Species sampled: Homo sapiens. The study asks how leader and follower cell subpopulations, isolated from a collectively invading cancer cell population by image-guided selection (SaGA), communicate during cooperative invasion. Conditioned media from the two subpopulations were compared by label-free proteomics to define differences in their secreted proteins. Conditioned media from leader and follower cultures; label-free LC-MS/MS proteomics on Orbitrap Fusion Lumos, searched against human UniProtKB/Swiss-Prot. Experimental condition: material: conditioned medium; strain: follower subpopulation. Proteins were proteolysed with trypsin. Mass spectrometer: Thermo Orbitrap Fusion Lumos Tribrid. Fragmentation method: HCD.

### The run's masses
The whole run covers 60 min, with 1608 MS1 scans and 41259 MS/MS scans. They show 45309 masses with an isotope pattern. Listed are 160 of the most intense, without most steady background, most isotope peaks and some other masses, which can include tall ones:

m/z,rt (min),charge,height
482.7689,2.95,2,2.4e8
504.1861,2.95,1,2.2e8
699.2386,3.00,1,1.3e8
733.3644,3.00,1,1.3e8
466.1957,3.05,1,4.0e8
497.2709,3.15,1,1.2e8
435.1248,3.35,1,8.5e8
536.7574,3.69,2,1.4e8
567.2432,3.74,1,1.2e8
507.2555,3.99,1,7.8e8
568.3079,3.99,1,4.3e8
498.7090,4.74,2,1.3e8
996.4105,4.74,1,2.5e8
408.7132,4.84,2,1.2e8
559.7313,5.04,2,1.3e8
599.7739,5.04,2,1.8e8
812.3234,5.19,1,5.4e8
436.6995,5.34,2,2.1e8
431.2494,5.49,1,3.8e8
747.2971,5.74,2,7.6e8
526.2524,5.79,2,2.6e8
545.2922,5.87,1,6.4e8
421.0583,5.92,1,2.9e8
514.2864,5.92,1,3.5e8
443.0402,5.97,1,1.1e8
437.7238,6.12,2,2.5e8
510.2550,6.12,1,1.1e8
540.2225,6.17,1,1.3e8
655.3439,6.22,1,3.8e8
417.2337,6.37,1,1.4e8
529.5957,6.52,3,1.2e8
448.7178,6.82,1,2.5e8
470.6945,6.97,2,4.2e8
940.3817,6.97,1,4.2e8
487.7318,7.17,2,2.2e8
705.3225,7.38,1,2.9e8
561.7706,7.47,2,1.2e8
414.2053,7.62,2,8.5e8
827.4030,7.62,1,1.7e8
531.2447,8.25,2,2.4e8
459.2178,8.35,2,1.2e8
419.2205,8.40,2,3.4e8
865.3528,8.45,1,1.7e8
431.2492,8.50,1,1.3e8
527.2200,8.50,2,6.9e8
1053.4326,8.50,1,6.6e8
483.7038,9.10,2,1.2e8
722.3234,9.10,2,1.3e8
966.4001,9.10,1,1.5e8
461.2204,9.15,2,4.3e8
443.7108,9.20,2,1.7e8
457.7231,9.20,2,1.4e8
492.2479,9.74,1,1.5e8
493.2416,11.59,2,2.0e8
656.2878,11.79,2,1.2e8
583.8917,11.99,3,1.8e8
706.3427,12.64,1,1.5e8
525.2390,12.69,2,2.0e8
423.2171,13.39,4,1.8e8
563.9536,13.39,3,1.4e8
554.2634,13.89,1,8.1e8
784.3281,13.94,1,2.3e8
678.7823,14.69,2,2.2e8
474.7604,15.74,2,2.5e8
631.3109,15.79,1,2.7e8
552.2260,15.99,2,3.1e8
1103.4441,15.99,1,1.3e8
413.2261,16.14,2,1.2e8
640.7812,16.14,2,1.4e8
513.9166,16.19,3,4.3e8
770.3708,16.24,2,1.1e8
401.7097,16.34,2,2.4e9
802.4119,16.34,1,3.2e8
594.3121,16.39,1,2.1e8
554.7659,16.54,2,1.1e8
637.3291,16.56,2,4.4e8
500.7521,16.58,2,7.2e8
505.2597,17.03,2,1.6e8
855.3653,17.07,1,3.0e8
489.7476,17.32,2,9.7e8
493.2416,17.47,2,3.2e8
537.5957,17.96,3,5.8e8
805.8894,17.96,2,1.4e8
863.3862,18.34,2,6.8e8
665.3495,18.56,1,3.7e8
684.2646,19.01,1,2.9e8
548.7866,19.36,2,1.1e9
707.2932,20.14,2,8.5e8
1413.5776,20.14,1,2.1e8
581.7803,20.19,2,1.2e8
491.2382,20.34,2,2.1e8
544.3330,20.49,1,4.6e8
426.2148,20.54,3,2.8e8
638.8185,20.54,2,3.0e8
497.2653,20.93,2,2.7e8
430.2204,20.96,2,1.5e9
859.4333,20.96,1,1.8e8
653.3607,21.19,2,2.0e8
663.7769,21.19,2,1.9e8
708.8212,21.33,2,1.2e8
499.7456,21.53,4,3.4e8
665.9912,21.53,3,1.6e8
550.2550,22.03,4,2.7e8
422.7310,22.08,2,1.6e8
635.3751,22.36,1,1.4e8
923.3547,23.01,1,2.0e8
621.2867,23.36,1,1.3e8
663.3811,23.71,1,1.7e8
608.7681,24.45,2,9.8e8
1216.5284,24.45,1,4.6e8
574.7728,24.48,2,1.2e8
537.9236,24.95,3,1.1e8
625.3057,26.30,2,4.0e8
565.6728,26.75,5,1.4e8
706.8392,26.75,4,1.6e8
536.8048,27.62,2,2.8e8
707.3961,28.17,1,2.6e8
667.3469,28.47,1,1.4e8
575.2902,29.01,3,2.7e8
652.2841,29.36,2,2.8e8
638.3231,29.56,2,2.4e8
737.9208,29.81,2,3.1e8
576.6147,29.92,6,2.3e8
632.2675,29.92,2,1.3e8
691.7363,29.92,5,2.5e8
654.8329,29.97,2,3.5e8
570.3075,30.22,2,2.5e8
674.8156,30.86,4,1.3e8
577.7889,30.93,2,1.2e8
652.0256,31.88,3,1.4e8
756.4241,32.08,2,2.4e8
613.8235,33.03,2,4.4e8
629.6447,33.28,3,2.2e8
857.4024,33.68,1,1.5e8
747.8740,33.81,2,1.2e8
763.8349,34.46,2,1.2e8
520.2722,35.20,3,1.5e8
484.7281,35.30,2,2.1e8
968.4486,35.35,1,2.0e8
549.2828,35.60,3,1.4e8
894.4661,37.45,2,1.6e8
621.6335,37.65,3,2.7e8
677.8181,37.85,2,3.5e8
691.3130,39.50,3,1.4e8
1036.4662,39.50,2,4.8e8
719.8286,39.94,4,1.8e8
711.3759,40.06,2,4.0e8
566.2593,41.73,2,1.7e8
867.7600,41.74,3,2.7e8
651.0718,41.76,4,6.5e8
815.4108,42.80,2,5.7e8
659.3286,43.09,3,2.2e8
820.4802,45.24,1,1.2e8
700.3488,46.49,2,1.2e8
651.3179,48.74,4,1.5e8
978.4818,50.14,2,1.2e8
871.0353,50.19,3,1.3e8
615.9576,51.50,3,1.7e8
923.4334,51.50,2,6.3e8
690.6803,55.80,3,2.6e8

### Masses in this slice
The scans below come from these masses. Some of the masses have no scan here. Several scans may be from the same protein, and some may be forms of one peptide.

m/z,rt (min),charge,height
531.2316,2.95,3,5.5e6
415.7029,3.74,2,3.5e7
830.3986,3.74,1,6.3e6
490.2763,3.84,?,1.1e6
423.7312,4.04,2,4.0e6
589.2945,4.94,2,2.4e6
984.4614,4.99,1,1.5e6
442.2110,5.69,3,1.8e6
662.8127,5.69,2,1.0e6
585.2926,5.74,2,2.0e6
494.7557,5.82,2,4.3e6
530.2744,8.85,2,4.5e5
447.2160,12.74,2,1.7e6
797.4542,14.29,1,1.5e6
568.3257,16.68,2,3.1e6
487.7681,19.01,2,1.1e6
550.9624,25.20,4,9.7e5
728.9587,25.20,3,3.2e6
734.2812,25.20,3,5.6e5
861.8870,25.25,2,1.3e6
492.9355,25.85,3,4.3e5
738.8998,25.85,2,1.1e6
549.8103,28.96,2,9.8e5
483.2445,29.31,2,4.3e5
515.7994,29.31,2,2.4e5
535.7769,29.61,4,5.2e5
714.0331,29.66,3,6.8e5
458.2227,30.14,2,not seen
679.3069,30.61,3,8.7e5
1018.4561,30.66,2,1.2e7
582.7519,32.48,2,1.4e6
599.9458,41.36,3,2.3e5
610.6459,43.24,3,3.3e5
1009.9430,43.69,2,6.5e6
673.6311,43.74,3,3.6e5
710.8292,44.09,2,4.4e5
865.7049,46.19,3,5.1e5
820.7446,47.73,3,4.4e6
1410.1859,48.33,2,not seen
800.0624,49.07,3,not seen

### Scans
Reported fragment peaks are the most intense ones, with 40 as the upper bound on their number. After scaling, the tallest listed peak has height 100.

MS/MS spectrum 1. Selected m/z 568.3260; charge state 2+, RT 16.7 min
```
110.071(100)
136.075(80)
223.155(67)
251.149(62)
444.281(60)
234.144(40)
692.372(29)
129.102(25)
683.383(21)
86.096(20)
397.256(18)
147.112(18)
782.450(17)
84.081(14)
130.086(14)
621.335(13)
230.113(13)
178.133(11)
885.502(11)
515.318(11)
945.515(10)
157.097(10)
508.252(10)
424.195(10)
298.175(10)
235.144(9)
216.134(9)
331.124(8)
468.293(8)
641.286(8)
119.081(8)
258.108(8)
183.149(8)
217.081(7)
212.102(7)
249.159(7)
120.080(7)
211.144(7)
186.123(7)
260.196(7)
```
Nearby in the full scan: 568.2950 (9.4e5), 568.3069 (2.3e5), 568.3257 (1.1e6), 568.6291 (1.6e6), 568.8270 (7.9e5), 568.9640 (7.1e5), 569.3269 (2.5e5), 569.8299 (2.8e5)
Best candidate: HLGEALAPLSK, probability 99%
Fragment assignments: 147.112 (y1), 234.144 (y2), 444.281 (y4), 515.318 (y5), 885.502 (y9), 251.149 (b2), 508.252 (b5), 621.335 (b6), 692.372 (b7), 129.102 (y1-H2O), 130.086 (y1-NH3), 216.134 (y2-H2O), 249.159 (y5-H2O^2), 223.155 (a2), 183.149 (PL-CO internal), 211.144 (PL internal), 258.108 (GEA internal), 298.175 (PLS internal), 84.081 (Imm-K-NH3), 86.096 (Imm-L/I), 110.071 (Imm-H)

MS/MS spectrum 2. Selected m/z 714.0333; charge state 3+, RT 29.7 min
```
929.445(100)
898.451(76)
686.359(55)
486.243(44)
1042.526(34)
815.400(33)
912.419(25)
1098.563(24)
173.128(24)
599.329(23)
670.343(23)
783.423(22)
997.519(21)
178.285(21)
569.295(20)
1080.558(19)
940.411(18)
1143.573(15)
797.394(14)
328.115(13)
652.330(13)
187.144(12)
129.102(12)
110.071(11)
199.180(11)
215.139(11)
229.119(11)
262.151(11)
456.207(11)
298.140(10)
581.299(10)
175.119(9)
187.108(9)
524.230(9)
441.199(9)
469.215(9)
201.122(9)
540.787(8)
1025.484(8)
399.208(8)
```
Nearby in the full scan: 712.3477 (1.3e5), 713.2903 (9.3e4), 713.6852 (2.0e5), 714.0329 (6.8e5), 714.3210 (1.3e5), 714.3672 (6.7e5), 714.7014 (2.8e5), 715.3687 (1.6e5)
Best candidate: KPDDITIDVTINESISHSR, probability 99%
Fragment assignments: 175.119 (y1), 262.151 (y2), 399.208 (y3), 486.243 (y4), 599.329 (y5), 686.359 (y6), 815.400 (y7), 929.445 (y8), 1042.526 (y9), 1143.573 (y10), 456.207 (b4), 569.295 (b5), 670.343 (b6), 783.423 (b7), 898.451 (b8), 997.519 (b9), 1098.563 (b10), 469.215 (y4-NH3), 797.394 (y7-H2O), 912.419 (y8-NH3), 652.330 (b6-H2O), 1080.558 (b10-H2O), 540.787 (b10-H2O^2), 173.128 (VT-CO internal), 187.144 (IT-CO internal), 201.122 (VT internal), 215.139 (IT internal), 229.119 (DI internal), 328.115 (PDD internal), 441.199 (PDDI internal), 110.071 (Imm-H)

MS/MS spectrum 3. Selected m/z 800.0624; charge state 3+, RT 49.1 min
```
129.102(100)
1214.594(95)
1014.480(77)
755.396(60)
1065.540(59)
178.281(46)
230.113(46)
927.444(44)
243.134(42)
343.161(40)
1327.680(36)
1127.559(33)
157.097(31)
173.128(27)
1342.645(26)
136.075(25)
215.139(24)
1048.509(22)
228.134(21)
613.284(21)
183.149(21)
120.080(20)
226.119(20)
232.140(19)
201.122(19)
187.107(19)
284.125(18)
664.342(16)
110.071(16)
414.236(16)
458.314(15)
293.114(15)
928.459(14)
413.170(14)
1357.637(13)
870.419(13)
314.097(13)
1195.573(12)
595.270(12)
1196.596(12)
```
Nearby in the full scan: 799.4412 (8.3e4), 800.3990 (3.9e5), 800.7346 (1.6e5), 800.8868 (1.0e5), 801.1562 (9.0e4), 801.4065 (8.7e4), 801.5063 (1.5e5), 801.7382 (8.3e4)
Best candidate: KPSMPNVSNDLSQKLYATM[Oxidation]EK at M+1, probability 80%; else something else, probability 20%
Fragment assignments: 595.270 (y5), 1127.559 (y9), 1214.594 (y10), 1327.680 (y11), 664.342 (y11^2), 157.097 (b3^2), 129.102 (y1-H2O), 1196.596 (y10-H2O), 928.459 (b17-H2O^2), 136.075 (Imm-Y)

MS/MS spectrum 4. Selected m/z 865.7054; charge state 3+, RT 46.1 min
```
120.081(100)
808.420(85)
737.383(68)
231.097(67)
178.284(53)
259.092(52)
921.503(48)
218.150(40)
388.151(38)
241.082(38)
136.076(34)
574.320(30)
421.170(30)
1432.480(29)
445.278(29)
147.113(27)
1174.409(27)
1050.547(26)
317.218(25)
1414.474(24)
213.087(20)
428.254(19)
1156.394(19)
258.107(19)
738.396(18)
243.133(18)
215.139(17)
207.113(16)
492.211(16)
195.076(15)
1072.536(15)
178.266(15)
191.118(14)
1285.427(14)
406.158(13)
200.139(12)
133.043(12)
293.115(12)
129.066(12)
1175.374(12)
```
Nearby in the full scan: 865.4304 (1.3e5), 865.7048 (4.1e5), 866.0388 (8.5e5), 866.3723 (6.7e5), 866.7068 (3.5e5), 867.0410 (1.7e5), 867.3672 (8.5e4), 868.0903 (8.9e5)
Best candidate: EEFASTC[Carbamidomethyl]PDDEEIELAYEQVAK, carrying a sodium ion in place of a proton (+21.982 Da) at an undetermined site, probability 90%
Fragment assignments: 147.113 (y1), 218.150 (y2), 317.218 (y3), 445.278 (y4), 574.320 (y5), 737.383 (y6), 808.420 (y7), 921.503 (y8), 1050.547 (y9), 259.092 (b2), 406.158 (b3), 1432.480 (b12), 200.139 (y2-H2O), 428.254 (y4-NH3), 241.082 (b2-H2O), 388.151 (b3-H2O), 1156.394 (b10-H2O), 1285.427 (b11-H2O), 1414.474 (b12-H2O), 231.097 (a2), 215.139 (EI-CO internal), 243.133 (EI internal), 258.107 (EQ internal), 293.115 (YE internal), 421.170 (YEQ internal), 492.211 (AYEQ internal), 120.081 (Imm-F), 133.043 (Imm-C(cam)), 136.076 (Imm-Y)

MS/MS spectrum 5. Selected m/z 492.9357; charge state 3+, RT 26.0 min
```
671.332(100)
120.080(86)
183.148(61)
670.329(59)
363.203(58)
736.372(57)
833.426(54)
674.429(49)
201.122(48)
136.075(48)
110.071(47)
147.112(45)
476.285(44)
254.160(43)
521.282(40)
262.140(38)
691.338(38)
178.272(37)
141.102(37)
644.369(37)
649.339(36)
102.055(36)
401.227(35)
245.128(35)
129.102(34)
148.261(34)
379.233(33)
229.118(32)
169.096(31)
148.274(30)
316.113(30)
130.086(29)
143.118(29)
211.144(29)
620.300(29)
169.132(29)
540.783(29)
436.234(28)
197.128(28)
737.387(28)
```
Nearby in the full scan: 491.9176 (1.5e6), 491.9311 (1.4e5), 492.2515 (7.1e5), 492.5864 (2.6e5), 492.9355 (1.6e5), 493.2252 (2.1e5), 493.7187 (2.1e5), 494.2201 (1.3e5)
Best candidate: APLPPPAPSQFQAR, probability 99%
Fragment assignments: 521.282 (y4), 649.339 (y5), 736.372 (y6), 833.426 (y7), 169.096 (b2), 379.233 (b4), 476.285 (b5), 644.369 (b7), 540.783 (y10-H2O^2), 141.102 (a2), 363.203 (PPPA internal), 120.080 (Imm-F)

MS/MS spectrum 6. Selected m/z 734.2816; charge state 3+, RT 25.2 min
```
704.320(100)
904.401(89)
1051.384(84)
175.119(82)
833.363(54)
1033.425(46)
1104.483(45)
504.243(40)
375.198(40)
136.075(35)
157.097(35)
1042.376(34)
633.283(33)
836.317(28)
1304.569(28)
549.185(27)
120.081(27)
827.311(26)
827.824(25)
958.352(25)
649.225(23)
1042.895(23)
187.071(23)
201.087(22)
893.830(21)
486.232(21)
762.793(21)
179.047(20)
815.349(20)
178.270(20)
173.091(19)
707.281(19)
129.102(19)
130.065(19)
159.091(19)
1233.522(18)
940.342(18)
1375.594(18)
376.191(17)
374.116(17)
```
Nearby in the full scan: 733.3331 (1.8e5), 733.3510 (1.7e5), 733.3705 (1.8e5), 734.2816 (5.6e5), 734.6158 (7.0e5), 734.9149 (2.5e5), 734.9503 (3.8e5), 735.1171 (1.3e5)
Best candidate: VGEEDEEAAEAEAEAEEAER + a calcium ion in place of two protons (+37.947 Da) (site open), probability 90%
Fragment assignments: 175.119 (y1), 375.198 (y3), 504.243 (y4), 633.283 (y5), 704.320 (y6), 833.363 (y7), 904.401 (y8), 1104.483 (y10), 1233.522 (y11), 1304.569 (y12), 1375.594 (y13), 836.317 (y15^2), 893.830 (y16^2), 958.352 (y17^2), 1051.384 (y19^2), 157.097 (b2), 486.232 (y4-H2O), 815.349 (y7-H2O), 762.793 (y14-H2O^2), 827.311 (y15-H2O^2), 1042.376 (y19-H2O^2), 129.102 (a2), 173.091 (AE-CO internal), 187.071 (GE internal), 201.087 (AE internal), 374.116 (EED internal)

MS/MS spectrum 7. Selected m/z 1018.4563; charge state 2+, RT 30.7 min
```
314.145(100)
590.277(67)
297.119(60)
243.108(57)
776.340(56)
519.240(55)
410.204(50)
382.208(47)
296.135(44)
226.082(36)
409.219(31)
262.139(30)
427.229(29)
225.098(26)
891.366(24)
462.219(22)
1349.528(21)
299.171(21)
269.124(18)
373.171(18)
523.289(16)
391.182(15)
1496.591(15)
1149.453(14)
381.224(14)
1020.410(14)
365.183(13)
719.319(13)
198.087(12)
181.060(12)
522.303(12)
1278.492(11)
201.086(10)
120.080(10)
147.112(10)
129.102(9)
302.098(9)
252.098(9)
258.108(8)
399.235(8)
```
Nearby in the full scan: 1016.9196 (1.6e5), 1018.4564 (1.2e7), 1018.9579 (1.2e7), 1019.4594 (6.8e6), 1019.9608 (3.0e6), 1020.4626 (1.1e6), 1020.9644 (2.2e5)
Best candidate: QNALLFAEEEDGEAGAEDK, probability 99%
Fragment assignments: 147.112 (y1), 262.139 (y2), 391.182 (y3), 462.219 (y4), 519.240 (y5), 590.277 (y6), 719.319 (y7), 776.340 (y8), 891.366 (y9), 1020.410 (y10), 1149.453 (y11), 1278.492 (y12), 1349.528 (y13), 1496.591 (y14), 243.108 (b2), 314.145 (b3), 427.229 (b4), 129.102 (y1-H2O), 373.171 (y3-H2O), 225.098 (b2-H2O), 226.082 (b2-NH3), 296.135 (b3-H2O), 297.119 (b3-NH3), 409.219 (b4-H2O), 410.204 (b4-NH3), 522.303 (b5-H2O), 523.289 (b5-NH3), 399.235 (a4), 201.086 (AE internal), 258.108 (GEA internal), 299.171 (NAL internal), 302.098 (EDG internal), 120.080 (Imm-F)

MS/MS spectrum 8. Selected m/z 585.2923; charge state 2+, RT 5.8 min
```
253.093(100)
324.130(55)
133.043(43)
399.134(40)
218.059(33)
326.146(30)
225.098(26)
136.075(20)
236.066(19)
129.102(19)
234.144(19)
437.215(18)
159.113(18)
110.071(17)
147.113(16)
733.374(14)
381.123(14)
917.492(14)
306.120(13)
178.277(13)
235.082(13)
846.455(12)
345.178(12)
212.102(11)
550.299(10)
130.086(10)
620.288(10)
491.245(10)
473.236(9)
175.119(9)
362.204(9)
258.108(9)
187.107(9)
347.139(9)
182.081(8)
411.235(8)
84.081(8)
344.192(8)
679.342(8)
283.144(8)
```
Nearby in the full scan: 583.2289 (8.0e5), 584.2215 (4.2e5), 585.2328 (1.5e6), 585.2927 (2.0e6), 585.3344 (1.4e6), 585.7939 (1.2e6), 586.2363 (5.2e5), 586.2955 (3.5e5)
Best candidate: DHALLEEQSK, probability 99%
Fragment assignments: 147.113 (y1), 234.144 (y2), 362.204 (y3), 491.245 (y4), 620.288 (y5), 733.374 (y6), 846.455 (y7), 917.492 (y8), 253.093 (b2), 324.130 (b3), 437.215 (b4), 550.299 (b5), 679.342 (b6), 129.102 (y1-H2O), 130.086 (y1-NH3), 344.192 (y3-H2O), 345.178 (y3-NH3), 473.236 (y4-H2O), 235.082 (b2-H2O), 306.120 (b3-H2O), 225.098 (a2), 258.108 (EQ internal), 84.081 (Imm-K-NH3), 110.071 (Imm-H)

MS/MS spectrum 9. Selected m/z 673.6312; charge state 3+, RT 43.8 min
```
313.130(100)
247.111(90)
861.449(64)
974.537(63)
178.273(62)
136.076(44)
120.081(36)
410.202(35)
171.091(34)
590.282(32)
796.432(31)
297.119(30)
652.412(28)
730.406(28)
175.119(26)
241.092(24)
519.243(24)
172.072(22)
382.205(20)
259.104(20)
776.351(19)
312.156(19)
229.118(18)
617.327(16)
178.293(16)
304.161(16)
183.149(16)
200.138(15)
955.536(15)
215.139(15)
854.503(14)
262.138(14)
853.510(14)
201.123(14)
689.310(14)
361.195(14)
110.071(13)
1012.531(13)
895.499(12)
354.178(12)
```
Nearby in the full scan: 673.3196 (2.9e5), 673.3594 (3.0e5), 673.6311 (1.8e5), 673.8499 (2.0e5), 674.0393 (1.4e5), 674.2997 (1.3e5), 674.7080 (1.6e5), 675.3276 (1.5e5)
Relative to scan 7, the neutral mass is about 17.03 Da lighter. Shared peaks include scan 7's y2, y5, y6 and y8. Moved by the same mass: that scan's b3 to 297.119, b4 to 410.202.
Best candidate: [Gln->pyro-Glu]-QNALLFAEEEDGEAGAEDK, probability 90%
Fragment assignments: 262.138 (y2), 519.243 (y5), 590.282 (y6), 776.351 (y8), 297.119 (b3), 410.202 (b4), 120.081 (Imm-F)
Likely interfering peptide: GNSIIMLEALER (2+, m/z 673.36): 172.072 (b2), 175.119 (y1), 259.104 (b3), 304.161 (y2), 617.327 (y5), 730.406 (y6), 861.449 (y7), 974.537 (y8)

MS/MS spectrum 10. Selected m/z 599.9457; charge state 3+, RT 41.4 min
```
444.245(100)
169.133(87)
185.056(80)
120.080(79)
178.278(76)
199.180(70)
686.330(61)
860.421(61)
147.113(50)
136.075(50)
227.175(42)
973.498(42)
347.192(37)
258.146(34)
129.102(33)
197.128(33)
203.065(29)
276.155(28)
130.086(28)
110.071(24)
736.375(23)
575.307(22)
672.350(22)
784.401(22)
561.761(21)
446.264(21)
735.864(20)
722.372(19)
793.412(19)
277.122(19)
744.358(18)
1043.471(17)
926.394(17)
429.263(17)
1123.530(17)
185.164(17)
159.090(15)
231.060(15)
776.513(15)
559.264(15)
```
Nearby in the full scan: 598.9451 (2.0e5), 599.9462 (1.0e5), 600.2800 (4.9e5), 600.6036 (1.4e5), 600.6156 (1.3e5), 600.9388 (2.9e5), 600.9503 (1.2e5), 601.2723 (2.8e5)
Best candidate: no reliable match

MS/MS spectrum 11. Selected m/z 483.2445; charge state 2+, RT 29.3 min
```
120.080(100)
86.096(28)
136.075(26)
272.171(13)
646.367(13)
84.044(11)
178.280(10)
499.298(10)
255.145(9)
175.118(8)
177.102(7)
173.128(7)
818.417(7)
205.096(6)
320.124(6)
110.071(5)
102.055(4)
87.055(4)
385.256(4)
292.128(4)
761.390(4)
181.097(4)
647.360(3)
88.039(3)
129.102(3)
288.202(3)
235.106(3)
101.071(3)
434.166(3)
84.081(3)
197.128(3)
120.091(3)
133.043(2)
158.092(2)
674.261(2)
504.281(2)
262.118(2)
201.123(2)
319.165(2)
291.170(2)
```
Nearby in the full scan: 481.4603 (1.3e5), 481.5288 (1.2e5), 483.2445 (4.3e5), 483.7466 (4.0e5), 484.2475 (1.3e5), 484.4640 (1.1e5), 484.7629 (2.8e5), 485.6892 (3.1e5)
Best candidate: FGDFNLPR, probability 99%
Fragment assignments: 175.118 (y1), 272.171 (y2), 385.256 (y3), 499.298 (y4), 646.367 (y5), 761.390 (y6), 818.417 (y7), 205.096 (b2), 320.124 (b3), 158.092 (y1-NH3), 255.145 (y2-NH3), 177.102 (a2), 292.128 (a3), 262.118 (FN internal), 434.166 (GDFN internal), 86.096 (Imm-L/I), 87.055 (Imm-N), 88.039 (Imm-D), 120.080 (Imm-F)

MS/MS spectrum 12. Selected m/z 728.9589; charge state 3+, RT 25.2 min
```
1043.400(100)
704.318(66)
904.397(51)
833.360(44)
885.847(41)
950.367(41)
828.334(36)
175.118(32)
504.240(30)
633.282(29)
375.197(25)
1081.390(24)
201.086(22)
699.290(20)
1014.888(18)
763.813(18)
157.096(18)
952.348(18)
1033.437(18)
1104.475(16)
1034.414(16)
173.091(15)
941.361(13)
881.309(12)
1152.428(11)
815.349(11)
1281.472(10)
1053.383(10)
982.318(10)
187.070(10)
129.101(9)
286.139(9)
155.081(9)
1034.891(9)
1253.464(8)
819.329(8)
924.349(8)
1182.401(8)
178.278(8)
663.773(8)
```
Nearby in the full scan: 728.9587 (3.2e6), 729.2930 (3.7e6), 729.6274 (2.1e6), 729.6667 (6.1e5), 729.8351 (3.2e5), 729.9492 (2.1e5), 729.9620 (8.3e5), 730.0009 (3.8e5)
Compared with scan 6, this peptide measures about 15.97 Da lighter. The peaks in common include that scan's y1, y3, y4, y5, y6, y7, y8 and y10. Moved by the same mass, divided by the ion's charge: that scan's y15^2 to 828.334, y16^2 to 885.847, y17^2 to 950.367, y19^2 to 1043.400.
Best candidate: VGEEDEEAAEAEAEAEEAER plus a sodium ion in place of a proton (+21.982 Da), site not determined, probability 90%
Fragment assignments: 175.118 (y1), 375.197 (y3), 504.240 (y4), 633.282 (y5), 704.318 (y6), 833.360 (y7), 904.397 (y8), 1033.437 (y9), 1104.475 (y10), 763.813 (y14^2), 828.334 (y15^2), 885.847 (y16^2), 950.367 (y17^2), 1014.888 (y18^2), 1043.400 (y19^2), 157.096 (b2), 286.139 (b3), 881.309 (b8), 952.348 (b9), 1081.390 (b10), 1152.428 (b11), 1281.472 (b12), 815.349 (y7-H2O), 819.329 (y15-H2O^2), 941.361 (y17-H2O^2), 1034.891 (y19-NH3^2), 129.101 (a2), 924.349 (a9), 173.091 (AE-CO internal), 187.070 (GE internal), 201.086 (AE internal)

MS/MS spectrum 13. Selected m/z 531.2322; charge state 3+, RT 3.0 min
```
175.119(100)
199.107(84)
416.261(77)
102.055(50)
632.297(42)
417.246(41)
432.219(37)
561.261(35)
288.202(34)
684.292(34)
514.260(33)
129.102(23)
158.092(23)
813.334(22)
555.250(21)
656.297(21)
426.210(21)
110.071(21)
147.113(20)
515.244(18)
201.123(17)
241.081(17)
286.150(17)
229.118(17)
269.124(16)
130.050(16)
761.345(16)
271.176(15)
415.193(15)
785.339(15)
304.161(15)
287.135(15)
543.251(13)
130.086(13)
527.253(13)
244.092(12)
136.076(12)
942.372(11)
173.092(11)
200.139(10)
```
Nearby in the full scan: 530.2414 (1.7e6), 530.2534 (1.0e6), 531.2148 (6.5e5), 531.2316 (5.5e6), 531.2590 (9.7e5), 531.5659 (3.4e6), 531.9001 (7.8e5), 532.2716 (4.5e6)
Best candidate: ESAREEEEAEQER, probability 99%
Fragment assignments: 175.119 (y1), 304.161 (y2), 432.219 (y3), 561.261 (y4), 632.297 (y5), 761.345 (y6), 287.135 (b5^2), 158.092 (y1-NH3), 286.150 (y2-H2O), 415.193 (y3-NH3), 543.251 (y4-H2O), 426.210 (b4-H2O), 555.250 (b5-H2O), 684.292 (b6-H2O), 813.334 (b7-H2O), 942.372 (b8-H2O), 102.055 (a1)

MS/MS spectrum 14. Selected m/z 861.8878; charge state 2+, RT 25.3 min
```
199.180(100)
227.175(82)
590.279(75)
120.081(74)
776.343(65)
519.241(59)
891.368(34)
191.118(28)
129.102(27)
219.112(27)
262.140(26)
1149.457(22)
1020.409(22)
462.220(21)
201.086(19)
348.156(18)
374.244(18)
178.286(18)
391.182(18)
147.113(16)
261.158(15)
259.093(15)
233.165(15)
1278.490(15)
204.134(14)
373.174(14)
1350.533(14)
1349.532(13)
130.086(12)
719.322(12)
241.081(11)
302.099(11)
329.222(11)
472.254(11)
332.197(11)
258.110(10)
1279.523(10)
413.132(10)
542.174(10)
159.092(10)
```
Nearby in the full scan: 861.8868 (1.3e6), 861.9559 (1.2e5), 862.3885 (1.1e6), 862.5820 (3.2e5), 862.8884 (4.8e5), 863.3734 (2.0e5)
Relative to scan 7, this peptide measures about 313.14 Da lighter. Shared peaks include scan 7's y6, y7, y8, y9, y10, y11, y12 and y13.
Best candidate: LLFAEEEDGEAGAEDK, probability 99%
Fragment assignments: 147.113 (y1), 262.140 (y2), 391.182 (y3), 462.220 (y4), 519.241 (y5), 590.279 (y6), 719.322 (y7), 776.343 (y8), 891.368 (y9), 1020.409 (y10), 1149.457 (y11), 1278.490 (y12), 1349.532 (y13), 227.175 (b2), 374.244 (b3), 129.102 (y1-H2O), 130.086 (y1-NH3), 373.174 (y3-H2O), 199.180 (a2), 191.118 (FA-CO internal), 201.086 (AE internal), 219.112 (FA internal), 233.165 (LF-CO internal), 241.081 (EE-H2O internal), 258.110 (GEA internal), 259.093 (EE internal), 261.158 (LF internal), 302.099 (EDG internal), 332.197 (LFA internal), 348.156 (FAE internal), 120.081 (Imm-F), 1350.533 (y13 13C)

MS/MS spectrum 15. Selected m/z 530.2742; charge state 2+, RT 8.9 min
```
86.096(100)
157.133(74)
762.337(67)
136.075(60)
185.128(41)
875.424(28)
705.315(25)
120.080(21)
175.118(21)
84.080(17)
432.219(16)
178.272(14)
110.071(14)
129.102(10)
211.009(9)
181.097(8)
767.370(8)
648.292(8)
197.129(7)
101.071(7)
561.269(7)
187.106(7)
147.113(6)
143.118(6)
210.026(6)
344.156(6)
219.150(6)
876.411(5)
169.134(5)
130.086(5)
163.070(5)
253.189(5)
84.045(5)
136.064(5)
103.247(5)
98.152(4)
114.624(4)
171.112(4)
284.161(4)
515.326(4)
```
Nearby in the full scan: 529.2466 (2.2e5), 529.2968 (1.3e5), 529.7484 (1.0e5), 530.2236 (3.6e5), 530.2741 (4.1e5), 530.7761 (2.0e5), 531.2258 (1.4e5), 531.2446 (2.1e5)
Best candidate: ALLGGSEAGER, probability 99%
Fragment assignments: 175.118 (y1), 432.219 (y4), 648.292 (y6), 705.315 (y7), 762.337 (y8), 875.424 (y9), 185.128 (b2), 344.156 (y3-NH3), 157.133 (a2), 143.118 (LG-CO internal), 171.112 (LG internal), 84.045 (Imm-E-H2O), 86.096 (Imm-L/I)

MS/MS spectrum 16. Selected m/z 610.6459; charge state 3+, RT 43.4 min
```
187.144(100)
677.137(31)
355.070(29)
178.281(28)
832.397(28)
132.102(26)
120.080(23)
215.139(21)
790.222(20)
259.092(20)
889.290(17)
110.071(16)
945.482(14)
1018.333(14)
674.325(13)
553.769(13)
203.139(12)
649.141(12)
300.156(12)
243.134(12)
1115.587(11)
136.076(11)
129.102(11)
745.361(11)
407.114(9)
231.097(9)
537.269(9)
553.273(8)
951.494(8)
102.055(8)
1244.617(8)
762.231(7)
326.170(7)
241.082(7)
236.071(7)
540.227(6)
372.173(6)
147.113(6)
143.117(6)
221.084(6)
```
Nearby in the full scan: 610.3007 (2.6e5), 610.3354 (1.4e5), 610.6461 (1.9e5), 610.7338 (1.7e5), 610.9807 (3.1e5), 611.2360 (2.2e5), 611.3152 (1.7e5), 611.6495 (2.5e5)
Best candidate: TIEEIEGLISAHDQFK, probability 99%
Fragment assignments: 147.113 (y1), 537.269 (y4), 674.325 (y5), 745.361 (y6), 832.397 (y7), 945.482 (y8), 1115.587 (y10), 1244.617 (y11), 215.139 (b2), 129.102 (y1-H2O), 326.170 (b3-H2O), 187.144 (a2), 231.097 (EE-CO internal), 241.082 (EE-H2O internal), 243.134 (IE internal), 259.092 (EE internal), 300.156 (IEG internal), 102.055 (Imm-E), 110.071 (Imm-H), 120.080 (Imm-F)

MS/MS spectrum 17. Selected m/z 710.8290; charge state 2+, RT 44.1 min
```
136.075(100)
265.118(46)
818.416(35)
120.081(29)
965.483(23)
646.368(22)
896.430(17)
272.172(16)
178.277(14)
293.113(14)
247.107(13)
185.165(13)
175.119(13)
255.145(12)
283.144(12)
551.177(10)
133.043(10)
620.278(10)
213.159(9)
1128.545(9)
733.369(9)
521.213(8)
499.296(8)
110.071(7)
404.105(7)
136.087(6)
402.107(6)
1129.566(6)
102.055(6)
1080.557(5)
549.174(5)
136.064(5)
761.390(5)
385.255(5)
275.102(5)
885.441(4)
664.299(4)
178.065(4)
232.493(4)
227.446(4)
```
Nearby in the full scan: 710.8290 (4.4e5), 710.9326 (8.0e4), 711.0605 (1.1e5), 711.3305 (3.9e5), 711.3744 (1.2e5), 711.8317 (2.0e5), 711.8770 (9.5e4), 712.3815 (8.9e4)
Relative to scan 11, this peptide measures about 455.17 Da heavier. Shared peaks include that scan's y1, y2, y3, y4, y5, y6 and y7.
Best candidate: EYYFGDFNLPR, probability 99%
Fragment assignments: 175.119 (y1), 272.172 (y2), 385.255 (y3), 499.296 (y4), 646.368 (y5), 761.390 (y6), 818.416 (y7), 965.483 (y8), 1128.545 (y9), 293.113 (b2), 255.145 (y2-NH3), 275.102 (b2-H2O), 102.055 (a1), 265.118 (a2), 120.081 (Imm-F), 136.075 (Imm-Y)

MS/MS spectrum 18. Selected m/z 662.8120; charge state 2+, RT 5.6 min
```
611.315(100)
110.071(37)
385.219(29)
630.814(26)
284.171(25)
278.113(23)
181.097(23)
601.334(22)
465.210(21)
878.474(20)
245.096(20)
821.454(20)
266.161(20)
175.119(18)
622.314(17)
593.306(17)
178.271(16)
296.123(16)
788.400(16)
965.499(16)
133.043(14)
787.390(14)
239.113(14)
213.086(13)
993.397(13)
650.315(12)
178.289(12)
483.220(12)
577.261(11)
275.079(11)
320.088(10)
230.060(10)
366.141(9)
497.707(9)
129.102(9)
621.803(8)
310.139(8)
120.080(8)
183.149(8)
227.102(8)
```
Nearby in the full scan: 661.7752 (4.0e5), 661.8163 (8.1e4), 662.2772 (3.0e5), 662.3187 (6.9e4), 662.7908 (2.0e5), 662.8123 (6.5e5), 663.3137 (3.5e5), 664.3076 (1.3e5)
Best candidate: M[Oxidation]PDSGPLPETHK, probability 99%
Fragment assignments: 284.171 (y2), 385.219 (y3), 611.315 (y5), 821.454 (y7), 878.474 (y8), 965.499 (y9), 245.096 (b2), 129.102 (y1-H2O), 266.161 (y2-H2O), 593.306 (y5-H2O), 181.097 (b2-CH4SO), 296.123 (b3-CH4SO), 650.315 (b7-CH4SO), 630.814 (p-CH4SO^2), 465.210 (PETH internal), 110.071 (Imm-H)

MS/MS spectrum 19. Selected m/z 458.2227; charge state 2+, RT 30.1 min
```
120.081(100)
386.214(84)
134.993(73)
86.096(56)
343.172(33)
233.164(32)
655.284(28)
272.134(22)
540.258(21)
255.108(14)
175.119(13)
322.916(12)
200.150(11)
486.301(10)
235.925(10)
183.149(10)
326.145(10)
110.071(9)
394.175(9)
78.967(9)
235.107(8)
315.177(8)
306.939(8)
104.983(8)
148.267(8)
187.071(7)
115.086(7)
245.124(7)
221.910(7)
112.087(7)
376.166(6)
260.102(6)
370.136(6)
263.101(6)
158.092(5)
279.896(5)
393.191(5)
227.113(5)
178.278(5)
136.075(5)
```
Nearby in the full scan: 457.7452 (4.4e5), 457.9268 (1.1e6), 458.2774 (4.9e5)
Best candidate: FIDFMSR, probability 98%
Fragment assignments: 175.119 (y1), 393.191 (y3), 540.258 (y4), 655.284 (y5), 158.092 (y1-NH3), 245.124 (y2-NH3), 376.166 (y3-NH3), 233.164 (a2), 86.096 (Imm-L/I), 112.087 (Imm-R-NH3), 120.081 (Imm-F)

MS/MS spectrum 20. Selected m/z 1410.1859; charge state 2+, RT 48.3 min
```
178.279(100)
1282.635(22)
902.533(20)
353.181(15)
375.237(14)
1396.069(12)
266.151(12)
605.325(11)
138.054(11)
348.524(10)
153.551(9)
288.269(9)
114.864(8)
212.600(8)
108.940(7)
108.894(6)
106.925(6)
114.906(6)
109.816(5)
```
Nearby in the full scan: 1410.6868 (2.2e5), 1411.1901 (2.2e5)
Best candidate: PASPPAPSGSQQGPEEEAAEALLTETVR, probability 60%; else something else, probability 40%
Fragment assignments: 375.237 (y3), 605.325 (y5), 902.533 (y8), 1282.635 (y25^2), 353.181 (b4), 266.151 (PPA internal)

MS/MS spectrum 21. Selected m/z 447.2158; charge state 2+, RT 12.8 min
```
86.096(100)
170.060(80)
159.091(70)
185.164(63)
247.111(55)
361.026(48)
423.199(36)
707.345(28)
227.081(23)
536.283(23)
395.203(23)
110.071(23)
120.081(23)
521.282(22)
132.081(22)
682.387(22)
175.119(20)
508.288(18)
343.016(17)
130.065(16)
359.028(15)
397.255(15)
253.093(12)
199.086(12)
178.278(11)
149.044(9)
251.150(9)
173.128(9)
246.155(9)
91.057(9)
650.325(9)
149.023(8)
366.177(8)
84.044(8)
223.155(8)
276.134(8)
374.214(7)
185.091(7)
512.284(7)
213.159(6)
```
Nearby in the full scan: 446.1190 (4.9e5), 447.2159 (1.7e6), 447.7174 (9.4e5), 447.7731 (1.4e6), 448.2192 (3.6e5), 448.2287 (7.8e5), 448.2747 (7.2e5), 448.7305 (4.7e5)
Best candidate: WGEFQAR, probability 95%
Fragment assignments: 175.119 (y1), 246.155 (y2), 374.214 (y3), 521.282 (y4), 650.325 (y5), 707.345 (y6), 84.044 (Imm-E-H2O), 120.081 (Imm-F), 159.091 (Imm-W)

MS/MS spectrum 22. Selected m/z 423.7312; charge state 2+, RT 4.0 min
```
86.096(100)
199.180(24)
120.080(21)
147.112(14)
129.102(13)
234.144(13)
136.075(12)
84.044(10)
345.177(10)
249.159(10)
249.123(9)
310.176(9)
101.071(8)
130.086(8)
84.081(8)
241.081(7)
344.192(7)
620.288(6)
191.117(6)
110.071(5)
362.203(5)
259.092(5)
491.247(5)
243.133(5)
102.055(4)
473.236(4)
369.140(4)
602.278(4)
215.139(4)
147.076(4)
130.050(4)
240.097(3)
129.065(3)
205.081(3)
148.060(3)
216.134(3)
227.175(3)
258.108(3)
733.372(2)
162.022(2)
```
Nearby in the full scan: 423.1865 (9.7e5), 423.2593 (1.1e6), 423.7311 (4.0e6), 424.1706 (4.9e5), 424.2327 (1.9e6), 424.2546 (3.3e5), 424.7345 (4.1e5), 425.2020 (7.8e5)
Compared with scan 8, the neutral mass is about 323.12 Da lighter. Recurring here: that scan's y1, y2, y3, y4, y5 and y6. Shifted by that mass: that scan's b5 to 227.175 (b2 here).
Best candidate: LLEEQSK, probability 99%
Fragment assignments: 147.112 (y1), 234.144 (y2), 362.203 (y3), 491.247 (y4), 620.288 (y5), 733.372 (y6), 227.175 (b2), 129.102 (y1-H2O), 130.086 (y1-NH3), 216.134 (y2-H2O), 344.192 (y3-H2O), 345.177 (y3-NH3), 473.236 (y4-H2O), 602.278 (y5-H2O), 199.180 (a2), 215.139 (LE-CO internal), 240.097 (EQ-H2O internal), 241.081 (EE-H2O internal), 243.133 (LE internal), 258.108 (EQ internal), 259.092 (EE internal), 84.044 (Imm-E-H2O), 84.081 (Imm-K-NH3), 86.096 (Imm-L/I), 101.071 (Imm-Q), 102.055 (Imm-E)

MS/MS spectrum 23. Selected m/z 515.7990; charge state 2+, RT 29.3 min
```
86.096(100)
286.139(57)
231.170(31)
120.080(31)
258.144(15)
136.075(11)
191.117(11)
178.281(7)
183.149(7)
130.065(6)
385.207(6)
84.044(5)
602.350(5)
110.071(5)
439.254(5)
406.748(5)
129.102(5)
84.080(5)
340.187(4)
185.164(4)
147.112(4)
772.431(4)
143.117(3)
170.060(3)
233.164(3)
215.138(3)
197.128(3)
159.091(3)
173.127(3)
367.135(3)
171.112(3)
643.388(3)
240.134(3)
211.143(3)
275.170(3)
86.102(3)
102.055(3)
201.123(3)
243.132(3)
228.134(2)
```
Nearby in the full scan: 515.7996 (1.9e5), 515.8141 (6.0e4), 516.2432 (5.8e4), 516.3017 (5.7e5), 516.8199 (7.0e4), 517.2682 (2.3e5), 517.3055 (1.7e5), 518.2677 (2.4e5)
Best candidate: AFPLEVVQK, probability 65%; else something else, probability 35%
Fragment assignments: 147.112 (y1), 275.170 (y2), 602.350 (y5), 406.748 (y7^2), 129.102 (y1-H2O), 258.144 (y2-NH3), 191.117 (a2), 183.149 (PL-CO internal), 211.143 (PL internal), 215.138 (LE-CO internal), 228.134 (VQ internal), 243.132 (LE internal), 340.187 (PLE internal), 439.254 (PLEV internal), 84.044 (Imm-E-H2O), 84.080 (Imm-K-NH3), 86.096 (Imm-L/I), 102.055 (Imm-E), 120.080 (Imm-F)

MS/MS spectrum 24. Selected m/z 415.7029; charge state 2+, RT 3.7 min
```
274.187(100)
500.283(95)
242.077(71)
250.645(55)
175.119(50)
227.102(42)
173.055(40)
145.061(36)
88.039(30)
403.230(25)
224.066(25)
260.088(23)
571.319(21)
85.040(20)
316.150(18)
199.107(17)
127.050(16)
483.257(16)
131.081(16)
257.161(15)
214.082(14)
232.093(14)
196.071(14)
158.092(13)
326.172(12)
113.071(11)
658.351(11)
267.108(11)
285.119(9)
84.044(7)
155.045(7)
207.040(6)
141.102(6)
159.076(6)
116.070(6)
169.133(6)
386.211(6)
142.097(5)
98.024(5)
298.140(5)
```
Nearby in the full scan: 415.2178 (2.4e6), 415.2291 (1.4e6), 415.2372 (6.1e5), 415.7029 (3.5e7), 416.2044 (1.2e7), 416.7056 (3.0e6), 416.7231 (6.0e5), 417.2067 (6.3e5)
Best candidate: DGSAPEVR, probability 99%
Fragment assignments: 175.119 (y1), 274.187 (y2), 403.230 (y3), 500.283 (y4), 250.645 (y4^2), 571.319 (y5), 658.351 (y6), 173.055 (b2), 260.088 (b3), 158.092 (y1-NH3), 257.161 (y2-NH3), 483.257 (y4-NH3), 155.045 (b2-H2O), 242.077 (b3-H2O), 88.039 (a1), 145.061 (a2), 232.093 (a3), 131.081 (SA-CO internal), 159.076 (SA internal), 199.107 (PE-CO internal), 227.102 (PE internal), 298.140 (APE internal), 326.172 (PEV internal), 84.044 (Imm-E-H2O)

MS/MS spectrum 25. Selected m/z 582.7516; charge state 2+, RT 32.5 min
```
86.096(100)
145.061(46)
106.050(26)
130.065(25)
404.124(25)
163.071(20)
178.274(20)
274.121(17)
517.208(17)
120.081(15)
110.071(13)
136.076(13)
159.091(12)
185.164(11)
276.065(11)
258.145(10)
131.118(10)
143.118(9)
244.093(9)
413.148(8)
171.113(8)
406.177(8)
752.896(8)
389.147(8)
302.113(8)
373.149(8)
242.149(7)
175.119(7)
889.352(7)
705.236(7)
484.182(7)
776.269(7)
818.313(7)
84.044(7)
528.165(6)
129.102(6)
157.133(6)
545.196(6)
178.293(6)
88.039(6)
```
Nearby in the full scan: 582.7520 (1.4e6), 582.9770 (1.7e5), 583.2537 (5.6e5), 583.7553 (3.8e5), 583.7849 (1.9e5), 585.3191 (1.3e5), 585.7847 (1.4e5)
Best candidate: IC[Carbamidomethyl]DQWDALGS, probability 99%
Fragment assignments: 106.050 (y1), 163.071 (y2), 274.121 (b2), 389.147 (b3), 517.208 (b4), 818.313 (b6), 889.352 (b7), 88.039 (y1-H2O), 145.061 (y2-H2O), 258.145 (y3-H2O), 143.118 (LG-CO internal), 171.113 (LG internal), 242.149 (ALG internal), 244.093 (DQ internal), 276.065 (C[Carbamidomethyl]D internal), 302.113 (WD internal), 373.149 (WDA internal), 404.124 (C[Carbamidomethyl]DQ internal), 545.196 (DQWD internal), 84.044 (Imm-Q-NH3), 86.096 (Imm-L/I), 159.091 (Imm-W)

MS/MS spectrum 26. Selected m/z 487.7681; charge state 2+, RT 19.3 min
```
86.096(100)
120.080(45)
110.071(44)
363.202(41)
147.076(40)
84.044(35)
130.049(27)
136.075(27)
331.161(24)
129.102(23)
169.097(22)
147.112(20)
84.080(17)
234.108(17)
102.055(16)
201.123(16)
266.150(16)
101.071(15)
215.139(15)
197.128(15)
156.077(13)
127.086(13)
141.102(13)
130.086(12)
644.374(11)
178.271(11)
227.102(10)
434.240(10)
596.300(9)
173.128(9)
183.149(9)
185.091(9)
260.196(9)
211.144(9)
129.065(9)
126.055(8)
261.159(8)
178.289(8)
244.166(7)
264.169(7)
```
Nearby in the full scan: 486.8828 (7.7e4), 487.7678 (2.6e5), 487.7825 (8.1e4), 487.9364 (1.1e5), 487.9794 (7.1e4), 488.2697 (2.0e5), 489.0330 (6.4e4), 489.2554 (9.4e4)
Against scan 5, this peptide measures about 502.26 Da lighter. Shared peaks include scan 5's b2 and b7. Shifted by that mass: that scan's y5 to 147.076 (y1 here), y6 to 234.108 (y2 here), y7 to 331.161 (y3 here).
Best candidate: APLPPPAPSQ, probability 95%
Fragment assignments: 147.076 (y1), 234.108 (y2), 331.161 (y3), 596.300 (y6), 169.097 (b2), 644.374 (b7), 129.065 (y1-H2O), 130.049 (y1-NH3), 264.169 (b3-H2O), 141.102 (a2), 266.150 (PPA internal), 363.202 (PPPA internal), 84.044 (Imm-Q-NH3), 86.096 (Imm-L/I), 101.071 (Imm-Q)

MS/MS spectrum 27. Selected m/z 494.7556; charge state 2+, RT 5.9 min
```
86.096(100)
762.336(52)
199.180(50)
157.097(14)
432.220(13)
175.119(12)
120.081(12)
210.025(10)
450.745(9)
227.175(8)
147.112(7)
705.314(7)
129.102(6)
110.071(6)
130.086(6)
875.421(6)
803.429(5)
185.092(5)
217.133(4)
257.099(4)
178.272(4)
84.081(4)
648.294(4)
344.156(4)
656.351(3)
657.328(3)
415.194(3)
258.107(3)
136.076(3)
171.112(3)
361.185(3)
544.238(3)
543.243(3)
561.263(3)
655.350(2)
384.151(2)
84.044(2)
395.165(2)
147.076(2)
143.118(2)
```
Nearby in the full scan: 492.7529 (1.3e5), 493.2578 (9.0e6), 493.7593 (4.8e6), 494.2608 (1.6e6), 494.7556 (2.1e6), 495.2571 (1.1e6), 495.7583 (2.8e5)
Compared with scan 15, this peptide measures about 71.04 Da lighter. The peaks in common include scan 15's y1, y4, y6, y7, y8 and y9.
Best candidate: LLGGSEAGER, probability 99%
Fragment assignments: 175.119 (y1), 361.185 (y3), 432.220 (y4), 561.263 (y5), 648.294 (y6), 705.314 (y7), 762.336 (y8), 875.421 (y9), 227.175 (b2), 344.156 (y3-NH3), 415.194 (y4-NH3), 544.238 (y5-NH3), 199.180 (a2), 143.118 (LG-CO internal), 171.112 (LG internal), 258.107 (EAG internal), 84.044 (Imm-E-H2O), 86.096 (Imm-L/I)

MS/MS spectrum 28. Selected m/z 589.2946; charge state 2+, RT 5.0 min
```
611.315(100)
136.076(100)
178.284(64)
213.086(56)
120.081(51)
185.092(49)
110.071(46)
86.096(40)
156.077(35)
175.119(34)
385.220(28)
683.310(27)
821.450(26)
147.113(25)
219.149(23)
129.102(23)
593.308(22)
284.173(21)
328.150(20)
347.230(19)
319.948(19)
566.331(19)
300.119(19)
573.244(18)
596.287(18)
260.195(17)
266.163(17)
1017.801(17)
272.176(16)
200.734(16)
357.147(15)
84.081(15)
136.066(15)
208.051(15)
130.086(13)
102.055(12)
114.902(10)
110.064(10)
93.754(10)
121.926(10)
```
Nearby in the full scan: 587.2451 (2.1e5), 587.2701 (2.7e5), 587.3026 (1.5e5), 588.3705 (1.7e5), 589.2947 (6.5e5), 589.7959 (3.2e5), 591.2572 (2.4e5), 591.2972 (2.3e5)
Compared with scan 18, this peptide measures about 147.03 Da lighter. Shared peaks include scan 18's y2, y3, y5 and y7.
Best candidate: PDSGPLPETHK, probability 99%
Fragment assignments: 147.113 (y1), 284.173 (y2), 385.220 (y3), 611.315 (y5), 821.450 (y7), 213.086 (b2), 300.119 (b3), 129.102 (y1-H2O), 130.086 (y1-NH3), 266.163 (y2-H2O), 593.308 (y5-H2O), 185.092 (a2), 328.150 (PET internal), 84.081 (Imm-K-NH3), 86.096 (Imm-L/I), 102.055 (Imm-E), 110.071 (Imm-H)

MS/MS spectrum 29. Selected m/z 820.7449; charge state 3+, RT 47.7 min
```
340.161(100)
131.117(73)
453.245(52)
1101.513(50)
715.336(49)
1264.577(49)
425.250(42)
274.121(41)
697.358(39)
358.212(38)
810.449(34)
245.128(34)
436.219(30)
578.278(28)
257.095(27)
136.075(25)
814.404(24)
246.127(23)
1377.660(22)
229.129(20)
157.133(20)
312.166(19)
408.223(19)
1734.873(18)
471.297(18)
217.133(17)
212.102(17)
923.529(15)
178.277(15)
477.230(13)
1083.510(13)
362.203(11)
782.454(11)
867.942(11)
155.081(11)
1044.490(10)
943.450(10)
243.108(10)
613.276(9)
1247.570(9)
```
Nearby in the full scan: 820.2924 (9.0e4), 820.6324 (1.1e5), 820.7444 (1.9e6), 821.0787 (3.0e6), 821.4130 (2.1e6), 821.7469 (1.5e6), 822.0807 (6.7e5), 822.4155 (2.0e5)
Best candidate: LC[Carbamidomethyl]PGGQLPFLLYGTEVHTDTNK, probability 99%
Fragment assignments: 362.203 (y3), 477.230 (y4), 578.278 (y5), 715.336 (y6), 814.404 (y7), 943.450 (y8), 1044.490 (y9), 1101.513 (y10), 1264.577 (y11), 1377.660 (y12), 1734.873 (y15), 867.942 (y15^2), 697.358 (y19^3), 274.121 (b2), 613.276 (b6), 1083.510 (y10-H2O), 246.127 (a2), 212.102 (PGG internal), 243.108 (GGQ internal), 340.161 (PGGQ internal), 358.212 (LPF internal), 453.245 (PGGQL internal), 471.297 (LPFL internal), 136.075 (Imm-Y)

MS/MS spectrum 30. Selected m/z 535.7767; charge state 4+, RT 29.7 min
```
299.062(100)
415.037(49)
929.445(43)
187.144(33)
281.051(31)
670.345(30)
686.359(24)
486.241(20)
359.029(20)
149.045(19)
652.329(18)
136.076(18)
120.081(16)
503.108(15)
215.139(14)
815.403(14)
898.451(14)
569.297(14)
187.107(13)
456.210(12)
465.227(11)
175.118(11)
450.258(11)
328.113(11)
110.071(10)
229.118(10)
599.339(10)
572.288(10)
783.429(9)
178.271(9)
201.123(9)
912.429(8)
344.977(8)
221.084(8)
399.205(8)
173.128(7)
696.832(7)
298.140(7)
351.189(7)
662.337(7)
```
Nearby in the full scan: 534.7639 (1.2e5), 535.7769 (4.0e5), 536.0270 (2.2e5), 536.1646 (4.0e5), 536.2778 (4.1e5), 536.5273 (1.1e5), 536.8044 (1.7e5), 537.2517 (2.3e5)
The same neutral mass as scan 2, at another charge and at about the same time. Recurring here: that scan's b7, b8, y1, y3, y4, y6, y7 and y8.
Best candidate: KPDDITIDVTINESISHSR, probability 99%
Fragment assignments: 175.118 (y1), 399.205 (y3), 486.241 (y4), 686.359 (y6), 815.403 (y7), 929.445 (y8), 465.227 (y8^2), 572.288 (y10^2), 456.210 (b4), 569.297 (b5), 670.345 (b6), 783.429 (b7), 898.451 (b8), 912.429 (y8-NH3), 652.329 (b6-H2O), 328.113 (PDD internal), 110.071 (Imm-H)

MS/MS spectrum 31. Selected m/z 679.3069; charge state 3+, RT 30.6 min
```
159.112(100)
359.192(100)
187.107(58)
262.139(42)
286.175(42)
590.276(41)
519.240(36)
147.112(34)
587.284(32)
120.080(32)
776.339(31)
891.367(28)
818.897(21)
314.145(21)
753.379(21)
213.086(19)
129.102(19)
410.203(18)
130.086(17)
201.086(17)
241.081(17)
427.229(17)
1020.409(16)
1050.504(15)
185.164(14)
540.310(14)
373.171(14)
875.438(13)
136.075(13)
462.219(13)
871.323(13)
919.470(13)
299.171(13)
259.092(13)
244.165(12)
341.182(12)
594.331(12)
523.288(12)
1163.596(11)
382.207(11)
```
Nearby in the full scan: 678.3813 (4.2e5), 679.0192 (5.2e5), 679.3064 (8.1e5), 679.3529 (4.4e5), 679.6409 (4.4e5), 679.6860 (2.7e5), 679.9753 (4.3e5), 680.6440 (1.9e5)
Same neutral mass as scan 7, in a different charge state and at about the same time. The peaks in common include scan 7's y1, y2, y4, y5, y6, y8, y9 and y10.
Best candidate: QNALLFAEEEDGEAGAEDK, probability 99%
Fragment assignments: 147.112 (y1), 262.139 (y2), 462.219 (y4), 519.240 (y5), 590.276 (y6), 776.339 (y8), 891.367 (y9), 1020.409 (y10), 314.145 (b3), 427.229 (b4), 540.310 (b5), 129.102 (y1-H2O), 130.086 (y1-NH3), 373.171 (y3-H2O), 410.203 (b4-NH3), 523.288 (b5-NH3), 299.171 (NAL internal), 120.080 (Imm-F)

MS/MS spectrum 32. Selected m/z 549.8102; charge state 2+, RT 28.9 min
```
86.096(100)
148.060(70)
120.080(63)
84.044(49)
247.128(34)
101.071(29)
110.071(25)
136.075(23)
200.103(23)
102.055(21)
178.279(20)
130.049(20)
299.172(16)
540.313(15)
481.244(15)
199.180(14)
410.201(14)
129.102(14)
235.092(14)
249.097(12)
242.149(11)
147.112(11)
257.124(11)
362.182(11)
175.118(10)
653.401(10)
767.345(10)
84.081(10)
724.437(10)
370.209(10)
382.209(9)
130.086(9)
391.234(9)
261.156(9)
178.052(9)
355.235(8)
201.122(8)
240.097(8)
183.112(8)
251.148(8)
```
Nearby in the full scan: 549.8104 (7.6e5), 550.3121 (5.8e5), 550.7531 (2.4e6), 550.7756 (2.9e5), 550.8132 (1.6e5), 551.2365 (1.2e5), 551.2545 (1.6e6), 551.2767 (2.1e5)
Best candidate: LLQQGLAQVE, probability 99%
Fragment assignments: 148.060 (y1), 247.128 (y2), 355.235 (b3), 540.313 (b5), 653.401 (b6), 724.437 (b7), 130.049 (y1-H2O), 199.180 (a2), 242.149 (GLA internal), 299.172 (QGL internal), 370.209 (LQQ internal), 84.044 (Imm-E-H2O), 86.096 (Imm-L/I), 101.071 (Imm-Q), 102.055 (Imm-E)

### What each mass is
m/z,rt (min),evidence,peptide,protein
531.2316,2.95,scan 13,ESAREEEEAEQER,VGF
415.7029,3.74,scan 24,DGSAPEVR,VGF
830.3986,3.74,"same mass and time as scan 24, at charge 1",DGSAPEVR,VGF
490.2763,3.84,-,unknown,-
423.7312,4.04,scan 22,LLEEQSK,ACTN4
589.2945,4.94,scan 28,PDSGPLPETHK,VGF
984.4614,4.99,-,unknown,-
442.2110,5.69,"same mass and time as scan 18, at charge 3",M[Oxidation]PDSGPLPETHK,VGF
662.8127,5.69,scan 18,M[Oxidation]PDSGPLPETHK,VGF
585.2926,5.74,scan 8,DHALLEEQSK,ACTN4
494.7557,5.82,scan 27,LLGGSEAGER,VGF
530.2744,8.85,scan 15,ALLGGSEAGER,VGF
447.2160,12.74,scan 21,WGEFQAR,VGF
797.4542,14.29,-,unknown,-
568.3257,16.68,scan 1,HLGEALAPLSK,VGF
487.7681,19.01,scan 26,APLPPPAPSQ,VGF (or a close relative)
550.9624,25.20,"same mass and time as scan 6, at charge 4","VGEEDEEAAEAEAEAEEAER plus a calcium ion in place of two protons (+37.947 Da), site not determined",VGF
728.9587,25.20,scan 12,VGEEDEEAAEAEAEAEEAER with a sodium ion in place of a proton (+21.982 Da) (unlocalised),VGF
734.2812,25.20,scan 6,"VGEEDEEAAEAEAEAEEAER plus a calcium ion in place of two protons (+37.947 Da), site not determined",VGF
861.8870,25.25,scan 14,LLFAEEEDGEAGAEDK,VGF
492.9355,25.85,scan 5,APLPPPAPSQFQAR,VGF
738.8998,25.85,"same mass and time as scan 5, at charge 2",APLPPPAPSQFQAR,VGF
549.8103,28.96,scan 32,LLQQGLAQVE,VGF
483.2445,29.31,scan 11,FGDFNLPR,SSB
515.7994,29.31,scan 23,AFPLEVVQK (uncertain),"IL1RAP, if the peptide is right"
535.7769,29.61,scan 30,KPDDITIDVTINESISHSR,IL1RAP
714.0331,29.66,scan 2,KPDDITIDVTINESISHSR,IL1RAP
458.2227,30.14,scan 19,FIDFMSR,ACTN4 (or a close relative)
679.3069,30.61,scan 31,QNALLFAEEEDGEAGAEDK,VGF
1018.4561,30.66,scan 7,QNALLFAEEEDGEAGAEDK,VGF
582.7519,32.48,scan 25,IC[Carbamidomethyl]DQWDALGS,ACTN4
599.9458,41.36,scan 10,unknown,-
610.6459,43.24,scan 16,TIEEIEGLISAHDQFK,ACTN4
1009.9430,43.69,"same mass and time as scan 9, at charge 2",[Gln->pyro-Glu]-QNALLFAEEEDGEAGAEDK,VGF
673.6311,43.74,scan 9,[Gln->pyro-Glu]-QNALLFAEEEDGEAGAEDK,VGF
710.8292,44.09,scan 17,EYYFGDFNLPR,SSB
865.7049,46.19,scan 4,EEFASTC[Carbamidomethyl]PDDEEIELAYEQVAK with a sodium ion in place of a proton (+21.982 Da) (unlocalised),CLIC1
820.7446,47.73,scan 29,LC[Carbamidomethyl]PGGQLPFLLYGTEVHTDTNK,CLIC1
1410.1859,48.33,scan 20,PASPPAPSGSQQGPEEEAAEALLTETVR (uncertain),"VGF, if the peptide is right"
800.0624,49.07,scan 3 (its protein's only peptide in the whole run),KPSMPNVSNDLSQKLYATM[Oxidation]EK at M+1 (uncertain),"CREBBP, if the peptide is right (rests on one peptide)"

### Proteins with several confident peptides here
- Scans 1, 5, 6, 7, 9, 12, 13, 14, 15, 18, 21, 24, 26, 27, 28, 31 and 32: 14 peptides of Neurosecretory protein VGF (VGF, O15240). These scans cover residues 53-60, 210-216, 221-246, 257-267, 285-305, 359-371, 378-397 and 400-418 of its 615 residues. 1 of the peptides could also come from a close relative. Scan 20 may belong here too.
- Scans 4 and 29: 2 peptides of Chloride intracellular channel protein 1 (CLIC1, O00299). These scans cover residues 58-79 and 217-238 of its 241 residues.
- Scans 8, 16, 19, 22 and 25: 5 peptides of Alpha-actinin-4 (ACTN4, O43707). These scans cover residues 498-507, 559-574, 634-643 and 831-837 of its 911 residues. 1 of the peptides could also come from a close relative.
- Scans 11 and 17: 2 peptides of Lupus La protein (SSB, P05455). These scans cover residues 22-32 of its 408 residues.